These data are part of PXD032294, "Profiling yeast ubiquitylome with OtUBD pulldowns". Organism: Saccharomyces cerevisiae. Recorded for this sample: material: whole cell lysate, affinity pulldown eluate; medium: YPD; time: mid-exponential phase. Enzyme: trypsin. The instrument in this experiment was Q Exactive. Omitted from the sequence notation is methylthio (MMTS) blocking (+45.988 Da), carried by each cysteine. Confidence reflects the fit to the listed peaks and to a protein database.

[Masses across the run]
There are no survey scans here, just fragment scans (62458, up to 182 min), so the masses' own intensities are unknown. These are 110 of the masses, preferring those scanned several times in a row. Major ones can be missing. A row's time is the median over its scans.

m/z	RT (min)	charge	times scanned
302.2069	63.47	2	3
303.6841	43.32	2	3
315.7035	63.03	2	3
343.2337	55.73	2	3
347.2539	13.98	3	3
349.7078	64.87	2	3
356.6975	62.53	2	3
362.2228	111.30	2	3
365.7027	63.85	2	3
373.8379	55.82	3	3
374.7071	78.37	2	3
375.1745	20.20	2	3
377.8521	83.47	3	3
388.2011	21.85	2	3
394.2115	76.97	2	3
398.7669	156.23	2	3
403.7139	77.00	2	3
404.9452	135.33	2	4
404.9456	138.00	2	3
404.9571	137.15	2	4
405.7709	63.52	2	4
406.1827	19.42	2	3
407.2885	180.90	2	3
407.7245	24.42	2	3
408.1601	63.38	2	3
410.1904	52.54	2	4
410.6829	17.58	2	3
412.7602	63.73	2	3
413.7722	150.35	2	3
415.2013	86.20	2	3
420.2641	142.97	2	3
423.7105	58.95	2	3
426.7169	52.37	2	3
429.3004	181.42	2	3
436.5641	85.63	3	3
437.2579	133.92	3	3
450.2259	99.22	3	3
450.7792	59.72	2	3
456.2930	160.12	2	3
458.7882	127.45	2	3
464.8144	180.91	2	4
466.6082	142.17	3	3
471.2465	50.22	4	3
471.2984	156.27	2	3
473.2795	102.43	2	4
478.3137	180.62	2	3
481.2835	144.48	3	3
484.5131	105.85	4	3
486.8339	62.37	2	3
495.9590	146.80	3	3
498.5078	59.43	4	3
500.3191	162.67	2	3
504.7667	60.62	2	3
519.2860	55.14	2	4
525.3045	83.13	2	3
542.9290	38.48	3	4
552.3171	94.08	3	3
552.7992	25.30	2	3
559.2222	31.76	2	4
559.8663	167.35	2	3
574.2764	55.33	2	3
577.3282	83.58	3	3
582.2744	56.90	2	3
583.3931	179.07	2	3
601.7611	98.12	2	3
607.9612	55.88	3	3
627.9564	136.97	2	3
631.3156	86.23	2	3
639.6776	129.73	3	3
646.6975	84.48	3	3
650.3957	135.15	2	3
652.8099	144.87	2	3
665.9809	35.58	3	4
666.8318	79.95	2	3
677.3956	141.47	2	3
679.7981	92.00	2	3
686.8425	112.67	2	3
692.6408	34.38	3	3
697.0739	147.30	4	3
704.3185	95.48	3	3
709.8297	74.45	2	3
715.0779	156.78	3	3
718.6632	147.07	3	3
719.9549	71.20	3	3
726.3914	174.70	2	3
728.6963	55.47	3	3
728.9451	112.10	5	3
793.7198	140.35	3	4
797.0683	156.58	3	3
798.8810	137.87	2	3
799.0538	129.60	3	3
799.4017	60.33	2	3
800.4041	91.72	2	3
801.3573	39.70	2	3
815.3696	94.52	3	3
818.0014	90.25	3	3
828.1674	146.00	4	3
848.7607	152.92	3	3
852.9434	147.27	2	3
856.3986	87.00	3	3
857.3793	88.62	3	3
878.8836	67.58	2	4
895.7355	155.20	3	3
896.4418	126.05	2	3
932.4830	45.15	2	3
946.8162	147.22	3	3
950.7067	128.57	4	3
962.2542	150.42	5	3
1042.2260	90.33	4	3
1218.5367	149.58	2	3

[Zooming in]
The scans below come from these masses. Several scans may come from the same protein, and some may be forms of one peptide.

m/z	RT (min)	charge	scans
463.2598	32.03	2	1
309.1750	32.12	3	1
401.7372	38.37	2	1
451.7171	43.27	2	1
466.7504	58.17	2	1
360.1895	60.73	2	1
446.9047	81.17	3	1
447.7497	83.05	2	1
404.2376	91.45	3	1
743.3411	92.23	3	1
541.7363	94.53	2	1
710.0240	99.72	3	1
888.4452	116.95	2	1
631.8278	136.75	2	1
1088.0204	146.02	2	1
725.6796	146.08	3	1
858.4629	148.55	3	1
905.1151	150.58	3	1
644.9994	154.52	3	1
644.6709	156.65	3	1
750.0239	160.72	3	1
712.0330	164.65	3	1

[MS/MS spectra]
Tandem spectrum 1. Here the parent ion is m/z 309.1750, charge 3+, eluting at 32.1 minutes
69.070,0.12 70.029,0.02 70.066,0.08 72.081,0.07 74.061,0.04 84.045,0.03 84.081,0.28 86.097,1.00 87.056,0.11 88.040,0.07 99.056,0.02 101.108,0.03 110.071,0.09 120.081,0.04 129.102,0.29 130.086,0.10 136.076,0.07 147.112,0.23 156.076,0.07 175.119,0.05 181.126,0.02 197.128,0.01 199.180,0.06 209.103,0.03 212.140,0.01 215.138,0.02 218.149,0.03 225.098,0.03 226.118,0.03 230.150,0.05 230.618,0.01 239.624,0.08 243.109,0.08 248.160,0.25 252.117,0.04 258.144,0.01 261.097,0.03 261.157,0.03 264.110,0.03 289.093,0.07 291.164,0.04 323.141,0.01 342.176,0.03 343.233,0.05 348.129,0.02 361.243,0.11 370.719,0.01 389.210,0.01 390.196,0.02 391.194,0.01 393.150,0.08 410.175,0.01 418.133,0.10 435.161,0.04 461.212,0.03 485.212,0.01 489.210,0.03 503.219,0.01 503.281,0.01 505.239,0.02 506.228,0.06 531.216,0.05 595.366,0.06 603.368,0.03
ID: NAHEILTK - 99%
From: UPF0674 endoplasmic reticulum membrane protein YNR021W (YNR021W, P53723)
Fragment annotation:
m/z 147.112: y1
m/z 74.061: y1++
m/z 248.160: y2
m/z 361.243: y3
m/z 181.126: y3++
m/z 603.368: y5
m/z 370.719: y6++
m/z 323.141: b3
m/z 129.102: y1-H2O
m/z 130.086: y1-NH3
m/z 230.150: y2-H2O
m/z 343.233: y3-H2O
m/z 435.161: b4-NH3
m/z 87.056: a1
m/z 197.128: int LT-H2O
m/z 209.103: int AH
m/z 215.138: int LT
m/z 84.045: Imm-E-H2O
m/z 84.081: Imm-K-NH3
m/z 86.097: Imm-L/I
m/z 101.108: Imm-K
m/z 110.071: Imm-H

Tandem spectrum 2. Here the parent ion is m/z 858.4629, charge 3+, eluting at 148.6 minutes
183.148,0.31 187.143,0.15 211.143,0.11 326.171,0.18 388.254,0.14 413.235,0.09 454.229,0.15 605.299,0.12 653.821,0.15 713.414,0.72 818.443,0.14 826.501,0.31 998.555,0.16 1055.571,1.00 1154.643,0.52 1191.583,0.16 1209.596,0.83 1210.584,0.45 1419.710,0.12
ID: TPFIALHAQDDPIVGGDLPIDQIK - 90%
From: Monoacylglycerol lipase (MGL2, Q03649)
Fragment annotation:
m/z 388.254: y3
m/z 713.414: y6
m/z 826.501: y7
m/z 998.555: y9
m/z 1055.571: y10
m/z 1154.643: y11
m/z 1209.596: b11
m/z 605.299: b11++
m/z 653.821: b12++
m/z 1419.710: b13
m/z 1191.583: b11-H2O
m/z 183.148: int PI-CO
m/z 211.143: int PI
m/z 326.171: int DPI
m/z 454.229: int PIDQ

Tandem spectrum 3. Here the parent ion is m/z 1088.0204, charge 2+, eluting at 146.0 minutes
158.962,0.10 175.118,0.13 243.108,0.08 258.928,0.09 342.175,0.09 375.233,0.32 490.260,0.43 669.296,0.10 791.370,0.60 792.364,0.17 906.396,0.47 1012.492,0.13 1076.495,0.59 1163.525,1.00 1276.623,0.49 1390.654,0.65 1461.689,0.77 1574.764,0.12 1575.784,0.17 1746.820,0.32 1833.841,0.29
ID: VNQSGDLANLSGLDWDDLSR - 99%
From: Prolyl 3,4-dihydroxylase TPA1 (TPA1, P40032)
Fragment annotation:
m/z 175.118: y1
m/z 375.233: y3
m/z 490.260: y4
m/z 791.370: y6
m/z 906.396: y7
m/z 1076.495: y9
m/z 1163.525: y10
m/z 1390.654: y12
m/z 1461.689: y13
m/z 1574.764: y14
m/z 1746.820: y16
m/z 1833.841: y17
m/z 342.175: b3
m/z 1012.492: b10
m/z 243.108: int NQ

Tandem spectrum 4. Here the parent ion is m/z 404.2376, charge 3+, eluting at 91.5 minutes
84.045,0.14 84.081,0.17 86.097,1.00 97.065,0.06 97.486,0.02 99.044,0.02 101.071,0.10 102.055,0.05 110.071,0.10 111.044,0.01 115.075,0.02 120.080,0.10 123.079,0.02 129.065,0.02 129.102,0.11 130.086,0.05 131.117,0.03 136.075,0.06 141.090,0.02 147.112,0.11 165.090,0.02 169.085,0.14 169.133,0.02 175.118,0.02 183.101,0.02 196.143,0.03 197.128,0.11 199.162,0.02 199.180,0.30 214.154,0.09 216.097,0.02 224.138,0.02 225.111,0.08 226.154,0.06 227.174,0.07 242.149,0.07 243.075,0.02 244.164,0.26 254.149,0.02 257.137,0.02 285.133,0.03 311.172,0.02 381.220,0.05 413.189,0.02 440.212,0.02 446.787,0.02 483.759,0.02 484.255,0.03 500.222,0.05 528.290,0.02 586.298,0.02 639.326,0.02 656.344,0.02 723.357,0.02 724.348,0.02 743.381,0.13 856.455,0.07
ID: LIQLSQFHPK - 99%
From: Peroxisomal protein 2 (PXP2, P47148)
Fragment annotation:
m/z 147.112: y1
m/z 244.164: y2
m/z 381.220: y3
m/z 528.290: y4
m/z 656.344: y5
m/z 743.381: y6
m/z 856.455: y7
m/z 227.174: b2
m/z 129.102: y1-H2O
m/z 130.086: y1-NH3
m/z 226.154: y2-H2O
m/z 639.326: y5-NH3
m/z 483.759: y8-H2O++
m/z 484.255: y8-NH3++
m/z 199.180: a2
m/z 214.154: int IQ-CO
m/z 216.097: int SQ
m/z 242.149: int IQ
m/z 257.137: int FH-CO
m/z 285.133: int FH
m/z 413.189: int QFH
m/z 500.222: int SQFH
m/z 84.045: Imm-Q-NH3
m/z 84.081: Imm-K-NH3
m/z 86.097: Imm-L/I
m/z 101.071: Imm-Q
m/z 110.071: Imm-H
m/z 120.080: Imm-F

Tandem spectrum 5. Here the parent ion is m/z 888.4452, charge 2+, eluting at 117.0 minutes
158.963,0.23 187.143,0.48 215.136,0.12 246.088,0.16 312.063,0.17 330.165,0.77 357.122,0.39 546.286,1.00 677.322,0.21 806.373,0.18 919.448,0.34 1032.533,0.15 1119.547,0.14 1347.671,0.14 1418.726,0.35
ID: TLDVGGNSILEMPSGTGK - 90%
From: General transcription and DNA repair factor IIH helicase subunit XPD/RAD3 (RAD3, P06839)
Fragment annotation:
m/z 546.286: y6
m/z 677.322: y7
m/z 806.373: y8
m/z 919.448: y9
m/z 1032.533: y10
m/z 1119.547: y11
m/z 1347.671: y14
m/z 215.136: b2
m/z 330.165: b3
m/z 187.143: a2

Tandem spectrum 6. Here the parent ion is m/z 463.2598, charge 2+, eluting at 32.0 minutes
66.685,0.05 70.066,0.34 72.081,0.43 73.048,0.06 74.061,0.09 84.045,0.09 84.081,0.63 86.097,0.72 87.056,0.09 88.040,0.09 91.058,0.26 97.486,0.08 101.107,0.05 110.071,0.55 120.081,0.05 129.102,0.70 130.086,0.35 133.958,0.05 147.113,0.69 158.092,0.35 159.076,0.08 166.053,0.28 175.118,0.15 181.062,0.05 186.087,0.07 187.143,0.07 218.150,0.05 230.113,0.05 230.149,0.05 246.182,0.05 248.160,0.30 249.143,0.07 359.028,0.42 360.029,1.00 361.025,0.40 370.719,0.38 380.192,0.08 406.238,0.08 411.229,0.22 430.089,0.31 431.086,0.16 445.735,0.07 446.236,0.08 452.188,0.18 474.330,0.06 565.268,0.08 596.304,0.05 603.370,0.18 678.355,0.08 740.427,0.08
Same neutral mass as scan 1, at another charge and at about the same time. The peaks in common include that scan's y1, y2, y5 and y6++.
ID: NAHEILTK - 99%
From: UPF0674 endoplasmic reticulum membrane protein YNR021W (YNR021W, P53723)
Fragment annotation:
m/z 147.113: y1
m/z 248.160: y2
m/z 474.330: y4
m/z 603.370: y5
m/z 740.427: y6
m/z 370.719: y6++
m/z 406.238: y7++
m/z 186.087: b2
m/z 452.188: b4
m/z 565.268: b5
m/z 678.355: b6
m/z 129.102: y1-H2O
m/z 130.086: y1-NH3
m/z 230.149: y2-H2O
m/z 87.056: a1
m/z 158.092: a2
m/z 380.192: int HEI
m/z 74.061: Imm-T
m/z 84.045: Imm-E-H2O
m/z 84.081: Imm-K-NH3
m/z 86.097: Imm-L/I
m/z 101.107: Imm-K
m/z 110.071: Imm-H

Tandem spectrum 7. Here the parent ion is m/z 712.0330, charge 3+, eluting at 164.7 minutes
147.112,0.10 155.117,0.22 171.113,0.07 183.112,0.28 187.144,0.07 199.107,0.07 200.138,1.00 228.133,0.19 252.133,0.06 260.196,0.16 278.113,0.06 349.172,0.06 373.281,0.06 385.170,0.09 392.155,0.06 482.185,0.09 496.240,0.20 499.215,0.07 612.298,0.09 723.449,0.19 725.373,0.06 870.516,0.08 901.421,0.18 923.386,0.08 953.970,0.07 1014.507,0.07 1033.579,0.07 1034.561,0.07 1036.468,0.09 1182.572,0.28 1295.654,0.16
ID: NLPTADNLLCYFHNVILK - 99%
From: Protein ICE2 (ICE2, P40499)
Fragment annotation:
m/z 147.112: y1
m/z 260.196: y2
m/z 373.281: y3
m/z 187.144: y3++
m/z 723.449: y6
m/z 870.516: y7
m/z 1033.579: y8
m/z 1182.572: y9
m/z 1295.654: y10
m/z 953.970: y16++
m/z 228.133: b2
m/z 612.298: b6
m/z 200.138: a2
m/z 171.113: int PT-CO
m/z 199.107: int PT
m/z 385.170: int PTAD
m/z 499.215: int PTADN

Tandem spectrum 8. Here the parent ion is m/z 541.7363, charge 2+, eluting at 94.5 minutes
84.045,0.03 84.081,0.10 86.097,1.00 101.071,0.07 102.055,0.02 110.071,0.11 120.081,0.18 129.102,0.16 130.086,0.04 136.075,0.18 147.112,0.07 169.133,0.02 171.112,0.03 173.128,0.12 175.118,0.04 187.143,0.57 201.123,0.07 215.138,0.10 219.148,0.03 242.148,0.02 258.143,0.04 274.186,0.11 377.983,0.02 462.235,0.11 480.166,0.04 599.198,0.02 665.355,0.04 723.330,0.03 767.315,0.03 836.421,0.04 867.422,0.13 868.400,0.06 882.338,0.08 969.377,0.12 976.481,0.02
ID: ISDCGVWEK - 99%
From: Peptidyl-prolyl cis-trans isomerase CYP7 (CPR7, P47103)
Fragment annotation:
m/z 147.112: y1
m/z 462.235: y3
m/z 767.315: y6
m/z 882.338: y7
m/z 969.377: y8
m/z 201.123: b2
m/z 129.102: y1-H2O
m/z 130.086: y1-NH3
m/z 258.143: y2-H2O
m/z 173.128: a2
m/z 84.045: Imm-E-H2O
m/z 84.081: Imm-K-NH3
m/z 86.097: Imm-L/I
m/z 102.055: Imm-E

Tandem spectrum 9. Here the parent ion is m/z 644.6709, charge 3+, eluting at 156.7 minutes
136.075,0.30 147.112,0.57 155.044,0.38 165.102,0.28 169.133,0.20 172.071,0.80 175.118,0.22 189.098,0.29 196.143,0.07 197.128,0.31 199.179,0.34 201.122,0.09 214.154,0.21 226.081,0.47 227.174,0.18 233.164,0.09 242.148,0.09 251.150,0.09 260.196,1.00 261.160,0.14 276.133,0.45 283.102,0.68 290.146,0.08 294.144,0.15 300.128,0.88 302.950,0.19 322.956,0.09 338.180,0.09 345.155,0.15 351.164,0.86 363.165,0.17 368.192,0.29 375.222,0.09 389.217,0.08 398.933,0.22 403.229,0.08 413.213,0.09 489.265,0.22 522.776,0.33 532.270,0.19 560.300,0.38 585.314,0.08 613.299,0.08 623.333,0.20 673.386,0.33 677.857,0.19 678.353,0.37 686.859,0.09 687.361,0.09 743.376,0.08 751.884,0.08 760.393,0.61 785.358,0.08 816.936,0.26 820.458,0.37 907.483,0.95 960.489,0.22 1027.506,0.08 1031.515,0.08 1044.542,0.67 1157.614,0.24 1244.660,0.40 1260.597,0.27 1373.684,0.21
ID: GNQIFQSLHSFLANDLK - 99%
From: UPF0674 endoplasmic reticulum membrane protein YNR021W (YNR021W, P53723)
Fragment annotation:
m/z 147.112: y1
m/z 260.196: y2
m/z 375.222: y3
m/z 489.265: y4
m/z 560.300: y5
m/z 673.386: y6
m/z 820.458: y7
m/z 907.483: y8
m/z 1044.542: y9
m/z 522.776: y9++
m/z 1244.660: y11
m/z 760.393: y13++
m/z 816.936: y14++
m/z 172.071: b2
m/z 300.128: b3
m/z 413.213: b4
m/z 1027.506: y9-NH3
m/z 751.884: y13-NH3++
m/z 155.044: b2-NH3
m/z 283.102: b3-NH3
m/z 201.122: int SL
m/z 214.154: int QI-CO
m/z 233.164: int IF-CO
m/z 242.148: int QI
m/z 251.150: int LH
m/z 261.160: int IF
m/z 276.133: int FQ
m/z 338.180: int SLH
m/z 345.155: int FQS-H2O
m/z 363.165: int FQS
m/z 389.217: int QIF

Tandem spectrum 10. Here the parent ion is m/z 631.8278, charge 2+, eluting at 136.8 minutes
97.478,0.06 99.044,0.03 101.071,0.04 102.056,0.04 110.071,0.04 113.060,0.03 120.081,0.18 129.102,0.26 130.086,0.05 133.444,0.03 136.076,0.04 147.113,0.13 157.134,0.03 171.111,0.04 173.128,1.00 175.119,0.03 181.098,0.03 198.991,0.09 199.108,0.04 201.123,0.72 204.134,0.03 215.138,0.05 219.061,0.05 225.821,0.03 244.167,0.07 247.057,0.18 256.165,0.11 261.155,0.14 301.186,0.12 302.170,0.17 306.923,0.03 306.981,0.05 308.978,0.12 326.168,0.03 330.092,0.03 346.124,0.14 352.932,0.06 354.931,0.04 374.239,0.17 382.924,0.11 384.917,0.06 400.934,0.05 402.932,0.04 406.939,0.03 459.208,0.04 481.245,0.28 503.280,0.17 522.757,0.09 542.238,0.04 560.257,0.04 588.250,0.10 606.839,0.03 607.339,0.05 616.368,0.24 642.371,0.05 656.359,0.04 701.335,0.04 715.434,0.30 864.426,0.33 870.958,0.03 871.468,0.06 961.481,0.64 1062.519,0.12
ID: SLTPCVLELGGK - 99%
From: Fatty aldehyde dehydrogenase HFD1 (HFD1, Q04458)
Fragment annotation:
m/z 147.113: y1
m/z 204.134: y2
m/z 261.155: y3
m/z 374.239: y4
m/z 503.280: y5
m/z 616.368: y6
m/z 715.434: y7
m/z 864.426: y8
m/z 961.481: y9
m/z 481.245: y9++
m/z 201.123: b2
m/z 302.170: b3
m/z 129.102: y1-H2O
m/z 130.086: y1-NH3
m/z 173.128: a2
m/z 171.111: int LG
m/z 181.098: int TP-H2O
m/z 199.108: int TP
m/z 215.138: int LT
m/z 219.061: int PC-CO
m/z 247.057: int PC
m/z 346.124: int PCV
m/z 459.208: int PCVL
m/z 588.250: int PCVLE
m/z 701.335: int PCVLEL
m/z 102.056: Imm-E

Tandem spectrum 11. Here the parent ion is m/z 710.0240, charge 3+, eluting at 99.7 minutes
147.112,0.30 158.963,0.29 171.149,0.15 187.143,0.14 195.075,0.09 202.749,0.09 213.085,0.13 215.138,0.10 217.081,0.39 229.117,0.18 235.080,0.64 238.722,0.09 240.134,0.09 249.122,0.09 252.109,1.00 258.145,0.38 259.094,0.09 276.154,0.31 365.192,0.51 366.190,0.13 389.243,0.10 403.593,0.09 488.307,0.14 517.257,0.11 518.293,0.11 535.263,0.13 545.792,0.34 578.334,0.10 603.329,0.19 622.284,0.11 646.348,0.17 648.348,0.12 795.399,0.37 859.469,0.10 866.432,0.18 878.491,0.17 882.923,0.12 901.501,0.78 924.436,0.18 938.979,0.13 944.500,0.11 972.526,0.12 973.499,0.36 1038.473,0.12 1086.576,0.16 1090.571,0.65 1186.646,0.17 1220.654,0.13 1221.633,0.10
ID: NHLSTLEENPDFKDVIEK - 99%
From: Monoacylglycerol lipase (MGL2, Q03649)
Fragment annotation:
m/z 147.112: y1
m/z 276.154: y2
m/z 389.243: y3
m/z 488.307: y4
m/z 603.329: y5
m/z 878.491: y7
m/z 1090.571: y9
m/z 545.792: y9++
m/z 938.979: y16++
m/z 252.109: b2
m/z 365.192: b3
m/z 795.399: b7
m/z 924.436: b8
m/z 1038.473: b9
m/z 258.145: y2-H2O
m/z 235.080: b2-NH3
m/z 535.263: b5-H2O
m/z 648.348: b6-H2O
m/z 187.143: int TL-CO
m/z 213.085: int PD
m/z 215.138: int TL
m/z 259.094: int EE

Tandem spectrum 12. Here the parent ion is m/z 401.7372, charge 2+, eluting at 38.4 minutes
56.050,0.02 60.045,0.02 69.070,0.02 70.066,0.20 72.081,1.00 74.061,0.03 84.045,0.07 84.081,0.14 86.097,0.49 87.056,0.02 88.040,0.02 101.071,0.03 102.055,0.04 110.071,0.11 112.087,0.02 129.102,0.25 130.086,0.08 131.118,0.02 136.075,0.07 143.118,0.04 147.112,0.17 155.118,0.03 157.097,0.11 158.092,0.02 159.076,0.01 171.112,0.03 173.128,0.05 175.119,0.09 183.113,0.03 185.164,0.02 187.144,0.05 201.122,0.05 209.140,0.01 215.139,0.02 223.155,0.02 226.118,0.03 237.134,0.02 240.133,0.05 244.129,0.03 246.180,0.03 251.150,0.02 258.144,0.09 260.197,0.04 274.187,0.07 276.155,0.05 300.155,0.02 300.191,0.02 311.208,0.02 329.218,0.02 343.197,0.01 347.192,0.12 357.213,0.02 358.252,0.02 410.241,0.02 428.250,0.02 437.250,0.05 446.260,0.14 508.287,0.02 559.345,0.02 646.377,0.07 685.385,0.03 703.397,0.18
ID: VGSIVAEK - 99%
From: Fatty aldehyde dehydrogenase HFD1 (HFD1, Q04458)
Fragment annotation:
m/z 147.112: y1
m/z 276.155: y2
m/z 347.192: y3
m/z 446.260: y4
m/z 559.345: y5
m/z 646.377: y6
m/z 703.397: y7
m/z 157.097: b2
m/z 244.129: b3
m/z 357.213: b4
m/z 130.086: y1-NH3
m/z 258.144: y2-H2O
m/z 428.250: y4-H2O
m/z 685.385: y7-H2O
m/z 343.197: y7-H2O++
m/z 226.118: b3-H2O
m/z 129.102: a2
m/z 329.218: a4
m/z 143.118: int VA-CO
m/z 171.112: int VA
m/z 173.128: int SI-CO
m/z 183.113: int SI-H2O
m/z 201.122: int SI
m/z 300.155: int VAE
m/z 300.191: int SIV
m/z 60.045: Imm-S
m/z 72.081: Imm-V
m/z 84.045: Imm-E-H2O
m/z 84.081: Imm-K-NH3
m/z 86.097: Imm-L/I
m/z 102.055: Imm-E

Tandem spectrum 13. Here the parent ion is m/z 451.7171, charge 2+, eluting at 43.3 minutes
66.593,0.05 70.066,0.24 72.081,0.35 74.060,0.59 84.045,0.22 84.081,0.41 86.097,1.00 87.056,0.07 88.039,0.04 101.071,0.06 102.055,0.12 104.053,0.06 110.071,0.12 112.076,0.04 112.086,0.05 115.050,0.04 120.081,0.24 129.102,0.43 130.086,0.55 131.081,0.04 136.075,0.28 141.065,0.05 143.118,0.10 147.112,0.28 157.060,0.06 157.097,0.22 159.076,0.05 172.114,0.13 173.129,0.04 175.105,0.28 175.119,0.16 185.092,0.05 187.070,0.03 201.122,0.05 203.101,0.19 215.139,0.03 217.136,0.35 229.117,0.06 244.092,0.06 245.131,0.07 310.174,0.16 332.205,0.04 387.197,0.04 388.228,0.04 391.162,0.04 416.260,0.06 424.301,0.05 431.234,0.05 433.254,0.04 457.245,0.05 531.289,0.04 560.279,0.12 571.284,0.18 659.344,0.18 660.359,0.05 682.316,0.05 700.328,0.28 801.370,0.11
ID: TTENFYK - 99%
From: Peptidyl-prolyl cis-trans isomerase CYP7 (CPR7, P47103)
Fragment annotation:
m/z 147.112: y1
m/z 310.174: y2
m/z 457.245: y3
m/z 571.284: y4
m/z 700.328: y5
m/z 801.370: y6
m/z 203.101: b2
m/z 129.102: y1-H2O
m/z 130.086: y1-NH3
m/z 682.316: y5-H2O
m/z 185.092: b2-H2O
m/z 74.060: a1
m/z 175.105: a2
m/z 391.162: int ENF
m/z 84.045: Imm-E-H2O
m/z 84.081: Imm-K-NH3
m/z 87.056: Imm-N
m/z 102.055: Imm-E
m/z 120.081: Imm-F
m/z 136.075: Imm-Y

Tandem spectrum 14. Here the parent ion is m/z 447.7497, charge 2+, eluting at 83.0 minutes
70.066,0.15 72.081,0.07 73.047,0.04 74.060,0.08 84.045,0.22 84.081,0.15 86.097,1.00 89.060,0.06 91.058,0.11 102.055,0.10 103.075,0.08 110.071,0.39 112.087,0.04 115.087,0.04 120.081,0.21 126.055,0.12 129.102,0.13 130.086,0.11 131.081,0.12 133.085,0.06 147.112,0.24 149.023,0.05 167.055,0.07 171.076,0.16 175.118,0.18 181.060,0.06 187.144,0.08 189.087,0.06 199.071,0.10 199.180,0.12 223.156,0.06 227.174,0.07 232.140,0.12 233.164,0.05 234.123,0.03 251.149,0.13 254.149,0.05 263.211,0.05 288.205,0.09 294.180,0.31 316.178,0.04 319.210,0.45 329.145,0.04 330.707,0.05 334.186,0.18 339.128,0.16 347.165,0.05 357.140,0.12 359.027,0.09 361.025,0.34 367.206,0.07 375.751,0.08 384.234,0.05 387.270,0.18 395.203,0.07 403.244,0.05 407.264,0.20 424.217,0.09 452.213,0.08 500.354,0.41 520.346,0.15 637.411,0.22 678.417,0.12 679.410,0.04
ID: ESGTLLFK - 99%
From: Peptidyl-prolyl cis-trans isomerase CYP7 (CPR7, P47103)
Fragment annotation:
m/z 147.112: y1
m/z 294.180: y2
m/z 407.264: y3
m/z 520.346: y4
m/z 678.417: y6
m/z 129.102: y1-H2O
m/z 130.086: y1-NH3
m/z 330.707: y6-H2O++
m/z 199.071: b2-H2O
m/z 357.140: b4-H2O
m/z 102.055: a1
m/z 189.087: a2
m/z 74.060: Imm-T
m/z 84.045: Imm-E-H2O
m/z 84.081: Imm-K-NH3
m/z 86.097: Imm-L/I
m/z 120.081: Imm-F

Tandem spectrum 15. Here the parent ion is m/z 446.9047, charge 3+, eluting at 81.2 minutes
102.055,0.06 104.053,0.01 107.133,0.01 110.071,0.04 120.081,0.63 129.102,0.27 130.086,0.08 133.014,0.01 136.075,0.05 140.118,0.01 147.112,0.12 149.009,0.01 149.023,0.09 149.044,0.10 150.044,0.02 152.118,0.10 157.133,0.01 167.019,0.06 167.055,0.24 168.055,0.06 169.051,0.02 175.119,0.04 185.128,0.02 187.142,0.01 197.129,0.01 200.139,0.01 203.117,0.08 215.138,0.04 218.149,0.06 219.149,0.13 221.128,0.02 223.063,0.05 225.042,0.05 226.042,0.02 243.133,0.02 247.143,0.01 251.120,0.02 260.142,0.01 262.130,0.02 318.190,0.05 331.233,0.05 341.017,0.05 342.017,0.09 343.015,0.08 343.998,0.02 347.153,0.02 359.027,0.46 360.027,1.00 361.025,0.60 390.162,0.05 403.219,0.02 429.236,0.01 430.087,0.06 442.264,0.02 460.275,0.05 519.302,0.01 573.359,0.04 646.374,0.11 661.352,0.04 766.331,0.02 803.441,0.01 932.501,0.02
ID: FMKETELELAK - 99%
From: UPF0674 endoplasmic reticulum membrane protein YNR021W (YNR021W, P53723)
Fragment annotation:
m/z 147.112: y1
m/z 218.149: y2
m/z 331.233: y3
m/z 460.275: y4
m/z 573.359: y5
m/z 803.441: y7
m/z 129.102: y1-H2O
m/z 130.086: y1-NH3
m/z 200.139: y2-H2O
m/z 442.264: y4-H2O
m/z 251.120: a2
m/z 102.055: Imm-E
m/z 104.053: Imm-M
m/z 120.081: Imm-F

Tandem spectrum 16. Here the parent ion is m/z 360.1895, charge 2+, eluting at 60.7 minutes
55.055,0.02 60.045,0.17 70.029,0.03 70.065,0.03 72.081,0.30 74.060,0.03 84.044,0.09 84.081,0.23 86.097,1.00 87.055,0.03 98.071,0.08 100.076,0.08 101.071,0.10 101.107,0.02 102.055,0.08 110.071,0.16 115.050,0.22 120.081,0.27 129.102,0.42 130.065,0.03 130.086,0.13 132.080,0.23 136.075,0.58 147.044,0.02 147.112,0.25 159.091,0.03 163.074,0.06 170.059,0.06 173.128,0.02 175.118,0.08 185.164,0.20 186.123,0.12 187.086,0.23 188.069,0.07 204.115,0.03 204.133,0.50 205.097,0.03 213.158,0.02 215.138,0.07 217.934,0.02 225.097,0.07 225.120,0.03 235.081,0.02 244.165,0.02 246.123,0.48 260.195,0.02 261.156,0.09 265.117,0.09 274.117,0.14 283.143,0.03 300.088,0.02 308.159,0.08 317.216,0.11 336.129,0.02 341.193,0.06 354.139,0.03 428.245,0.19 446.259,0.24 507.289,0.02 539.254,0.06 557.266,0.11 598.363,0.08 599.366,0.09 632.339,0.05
ID: no confident match

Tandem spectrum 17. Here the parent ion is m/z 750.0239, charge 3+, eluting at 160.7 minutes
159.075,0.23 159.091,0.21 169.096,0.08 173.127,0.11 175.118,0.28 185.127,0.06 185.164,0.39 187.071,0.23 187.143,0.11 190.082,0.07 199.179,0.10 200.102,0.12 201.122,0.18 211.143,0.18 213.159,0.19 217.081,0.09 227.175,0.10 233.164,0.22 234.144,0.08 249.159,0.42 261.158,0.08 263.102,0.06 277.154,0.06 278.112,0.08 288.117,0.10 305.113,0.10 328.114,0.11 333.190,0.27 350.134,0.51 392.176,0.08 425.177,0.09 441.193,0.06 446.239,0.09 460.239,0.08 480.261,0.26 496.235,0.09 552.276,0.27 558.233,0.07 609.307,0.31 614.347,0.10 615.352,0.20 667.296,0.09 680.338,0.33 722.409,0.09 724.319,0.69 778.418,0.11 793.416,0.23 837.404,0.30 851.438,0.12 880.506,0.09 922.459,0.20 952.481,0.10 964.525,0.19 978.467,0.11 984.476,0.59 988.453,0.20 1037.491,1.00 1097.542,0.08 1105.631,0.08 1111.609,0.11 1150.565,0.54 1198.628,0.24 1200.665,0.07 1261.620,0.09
ID: TAGGFPDDINYIFLGDYVDR - 90%
From: Serine/threonine-protein phosphatase PP1-1 (SIT4, P20604)
Fragment annotation:
m/z 175.118: y1
m/z 552.276: y4
m/z 667.296: y5
m/z 724.319: y6
m/z 837.404: y7
m/z 984.476: y8
m/z 1097.542: y9
m/z 988.453: b10
m/z 328.114: int PDD
m/z 441.193: int PDDI

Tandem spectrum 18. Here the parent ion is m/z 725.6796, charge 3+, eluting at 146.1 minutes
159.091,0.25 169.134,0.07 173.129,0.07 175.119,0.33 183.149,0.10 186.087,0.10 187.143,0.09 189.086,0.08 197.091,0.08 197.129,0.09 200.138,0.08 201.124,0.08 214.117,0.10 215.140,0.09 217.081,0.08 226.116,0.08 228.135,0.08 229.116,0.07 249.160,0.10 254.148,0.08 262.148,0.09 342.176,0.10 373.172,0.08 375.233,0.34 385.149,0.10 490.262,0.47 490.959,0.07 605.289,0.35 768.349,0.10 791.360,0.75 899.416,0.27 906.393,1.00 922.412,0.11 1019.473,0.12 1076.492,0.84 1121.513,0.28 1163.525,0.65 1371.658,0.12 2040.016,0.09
Same neutral mass as scan 3, at another charge and at about the same time. Shared peaks include scan 3's b3, y1, y3, y4, y6, y7, y9 and y10.
ID: VNQSGDLANLSGLDWDDLSR - 99%
From: Prolyl 3,4-dihydroxylase TPA1 (TPA1, P40032)
Fragment annotation:
m/z 175.119: y1
m/z 262.148: y2
m/z 375.233: y3
m/z 490.262: y4
m/z 605.289: y5
m/z 791.360: y6
m/z 906.393: y7
m/z 1019.473: y8
m/z 1076.492: y9
m/z 1163.525: y10
m/z 214.117: b2
m/z 342.176: b3
m/z 899.416: b9
m/z 197.091: b2-NH3
m/z 768.349: b8-NH3
m/z 173.129: int LS-CO
m/z 186.087: int AN
m/z 200.138: int NL-CO
m/z 201.124: int LS
m/z 228.135: int NL
m/z 229.116: int DL
m/z 373.172: int SGDL
m/z 159.091: Imm-W

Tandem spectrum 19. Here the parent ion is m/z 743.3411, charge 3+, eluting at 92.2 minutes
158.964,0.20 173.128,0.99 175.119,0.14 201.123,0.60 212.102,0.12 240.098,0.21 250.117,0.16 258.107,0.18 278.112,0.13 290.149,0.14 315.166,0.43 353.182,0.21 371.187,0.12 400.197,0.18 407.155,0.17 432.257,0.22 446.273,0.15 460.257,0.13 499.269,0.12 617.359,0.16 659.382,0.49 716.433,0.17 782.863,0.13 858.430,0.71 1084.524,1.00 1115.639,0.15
ID: SLNYINEYM(ox)PEPDVDKER - 90%
From: Peptidyl-prolyl cis-trans isomerase CYP7 (CPR7, P47103)
Fragment annotation:
m/z 175.119: y1
m/z 432.257: y3
m/z 858.430: y7
m/z 1084.524: y9
m/z 201.123: b2
m/z 315.166: b3
m/z 173.128: a2
m/z 250.117: int NY-CO
m/z 278.112: int NY
m/z 407.155: int NEY

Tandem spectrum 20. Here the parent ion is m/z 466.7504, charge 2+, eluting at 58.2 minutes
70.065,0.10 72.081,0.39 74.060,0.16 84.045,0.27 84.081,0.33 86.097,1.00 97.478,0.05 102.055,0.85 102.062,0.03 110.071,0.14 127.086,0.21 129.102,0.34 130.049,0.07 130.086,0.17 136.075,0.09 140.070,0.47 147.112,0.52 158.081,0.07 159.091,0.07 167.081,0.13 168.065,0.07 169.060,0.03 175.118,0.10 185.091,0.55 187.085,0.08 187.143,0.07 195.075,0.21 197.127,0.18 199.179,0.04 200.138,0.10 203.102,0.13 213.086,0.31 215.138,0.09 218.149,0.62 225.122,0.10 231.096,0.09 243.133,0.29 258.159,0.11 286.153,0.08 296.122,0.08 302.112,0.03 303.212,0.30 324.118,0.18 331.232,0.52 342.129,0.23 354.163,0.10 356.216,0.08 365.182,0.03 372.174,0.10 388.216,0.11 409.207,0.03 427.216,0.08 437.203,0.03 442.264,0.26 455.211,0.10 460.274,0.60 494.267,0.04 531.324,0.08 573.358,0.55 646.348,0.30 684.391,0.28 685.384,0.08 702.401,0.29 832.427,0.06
Against scan 15, this peptide measures about 406.21 Da lighter. Recurring here: that scan's y1, y2, y3, y4 and y5.
ID: ETELELAK - 99%
From: UPF0674 endoplasmic reticulum membrane protein YNR021W (YNR021W, P53723)
Fragment annotation:
m/z 147.112: y1
m/z 218.149: y2
m/z 331.232: y3
m/z 460.274: y4
m/z 573.358: y5
m/z 702.401: y6
m/z 231.096: b2
m/z 129.102: y1-H2O
m/z 130.086: y1-NH3
m/z 200.138: y2-H2O
m/z 442.264: y4-H2O
m/z 684.391: y6-H2O
m/z 213.086: b2-H2O
m/z 342.129: b3-H2O
m/z 455.211: b4-H2O
m/z 102.055: a1
m/z 203.102: a2
m/z 215.138: int EL-CO
m/z 225.122: int EL-H2O
m/z 243.133: int EL
m/z 354.163: int ELE-H2O
m/z 356.216: int LEL
m/z 372.174: int ELE
m/z 74.060: Imm-T
m/z 84.045: Imm-E-H2O
m/z 84.081: Imm-K-NH3
m/z 86.097: Imm-L/I

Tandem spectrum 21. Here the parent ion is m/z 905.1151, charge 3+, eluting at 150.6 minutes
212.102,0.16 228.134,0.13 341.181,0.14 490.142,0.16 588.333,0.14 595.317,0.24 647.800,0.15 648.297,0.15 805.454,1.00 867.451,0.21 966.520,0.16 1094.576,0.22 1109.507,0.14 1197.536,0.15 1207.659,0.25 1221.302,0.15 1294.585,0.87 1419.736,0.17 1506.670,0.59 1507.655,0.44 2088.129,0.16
ID: GLKPDLENVQLPDPNCEPIATTFR - 90%
From: Monoacylglycerol lipase (MGL2, Q03649)
Fragment annotation:
m/z 595.317: y5
m/z 805.454: y7
m/z 1197.536: y10
m/z 1294.585: y11
m/z 647.800: y11++
m/z 1506.670: y13
m/z 867.451: b8
m/z 966.520: b9
m/z 1094.576: b10
m/z 1207.659: b11
m/z 1419.736: b13
m/z 212.102: int PN
m/z 228.134: int VQ
m/z 341.181: int KPD
m/z 490.142: int PNCE
m/z 648.297: y11++ 13C

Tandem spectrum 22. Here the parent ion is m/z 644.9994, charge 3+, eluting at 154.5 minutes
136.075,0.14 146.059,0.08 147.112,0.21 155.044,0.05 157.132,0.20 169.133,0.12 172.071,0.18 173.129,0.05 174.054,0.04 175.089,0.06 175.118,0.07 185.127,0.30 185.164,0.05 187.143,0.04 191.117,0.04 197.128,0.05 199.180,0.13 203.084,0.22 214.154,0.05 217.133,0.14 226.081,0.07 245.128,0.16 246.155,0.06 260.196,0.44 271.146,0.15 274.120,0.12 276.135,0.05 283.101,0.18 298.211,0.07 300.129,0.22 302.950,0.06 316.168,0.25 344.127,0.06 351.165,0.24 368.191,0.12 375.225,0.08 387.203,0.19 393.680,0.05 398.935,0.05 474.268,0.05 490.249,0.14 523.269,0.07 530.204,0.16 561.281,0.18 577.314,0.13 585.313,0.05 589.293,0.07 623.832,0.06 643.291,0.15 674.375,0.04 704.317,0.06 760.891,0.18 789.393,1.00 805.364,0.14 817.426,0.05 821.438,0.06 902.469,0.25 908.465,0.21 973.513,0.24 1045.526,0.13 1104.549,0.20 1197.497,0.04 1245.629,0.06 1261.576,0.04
Against scan 9, this peptide measures about 0.99 Da heavier. The peaks in common include scan 9's b2, b3, y1, y2 and y3. Shifted by that mass: that scan's y4 to 490.249, y5 to 561.281, y6 to 674.375, y7 to 821.438, y8 to 908.465.
ID: GNQIFQSLHSFLAN(deam)DLK - 99%
From: UPF0674 endoplasmic reticulum membrane protein YNR021W (YNR021W, P53723)
Fragment annotation:
m/z 147.112: y1
m/z 260.196: y2
m/z 375.225: y3
m/z 490.249: y4
m/z 561.281: y5
m/z 674.375: y6
m/z 821.438: y7
m/z 908.465: y8
m/z 1045.526: y9
m/z 523.269: y9++
m/z 1245.629: y11
m/z 760.891: y13++
m/z 817.426: y14++
m/z 172.071: b2
m/z 300.129: b3
m/z 155.044: b2-NH3
m/z 283.101: b3-NH3

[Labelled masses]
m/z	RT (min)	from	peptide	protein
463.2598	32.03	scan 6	NAHEILTK	YNR021W
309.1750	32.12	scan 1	NAHEILTK	YNR021W
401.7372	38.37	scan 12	VGSIVAEK	HFD1
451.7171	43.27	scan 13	TTENFYK	CPR7
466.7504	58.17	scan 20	ETELELAK	YNR021W
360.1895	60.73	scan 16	unknown	-
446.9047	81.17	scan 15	FMKETELELAK	YNR021W
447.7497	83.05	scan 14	ESGTLLFK	CPR7
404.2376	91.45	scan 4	LIQLSQFHPK	PXP2
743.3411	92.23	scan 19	SLNYINEYM(ox)PEPDVDKER	CPR7
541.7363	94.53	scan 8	ISDCGVWEK	CPR7
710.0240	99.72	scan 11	NHLSTLEENPDFKDVIEK	MGL2
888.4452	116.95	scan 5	TLDVGGNSILEMPSGTGK	RAD3
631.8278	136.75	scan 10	SLTPCVLELGGK	HFD1
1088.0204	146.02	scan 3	VNQSGDLANLSGLDWDDLSR	TPA1
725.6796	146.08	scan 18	VNQSGDLANLSGLDWDDLSR	TPA1
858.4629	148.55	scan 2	TPFIALHAQDDPIVGGDLPIDQIK	MGL2
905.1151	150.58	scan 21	GLKPDLENVQLPDPNCEPIATTFR	MGL2
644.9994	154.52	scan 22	GNQIFQSLHSFLAN(deam)DLK	YNR021W
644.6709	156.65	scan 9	GNQIFQSLHSFLANDLK	YNR021W
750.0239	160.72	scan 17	TAGGFPDDINYIFLGDYVDR	SIT4
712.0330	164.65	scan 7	NLPTADNLLCYFHNVILK	ICE2

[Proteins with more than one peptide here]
- Scans 1, 6, 9, 15, 20 and 22: 4 peptides of UPF0674 endoplasmic reticulum membrane protein YNR021W (YNR021W, P53723). These scans cover residues 73-89, 183-190 and 350-360 of its 404 residues.
- Scans 2, 11 and 21: 3 peptides of Monoacylglycerol lipase (MGL2, Q03649). These scans cover residues 294-311, 354-377 and 424-447 of its 449 residues.
- Scans 8, 13, 14 and 19: 4 peptides of Peptidyl-prolyl cis-trans isomerase CYP7 (CPR7, P47103). These scans cover residues 33-39, 191-199, 245-252 and 266-283 of its 393 residues.
- Scans 10 and 12: 2 peptides of Fatty aldehyde dehydrogenase HFD1 (HFD1, Q04458). These scans cover residues 218-225 and 229-240 of its 532 residues.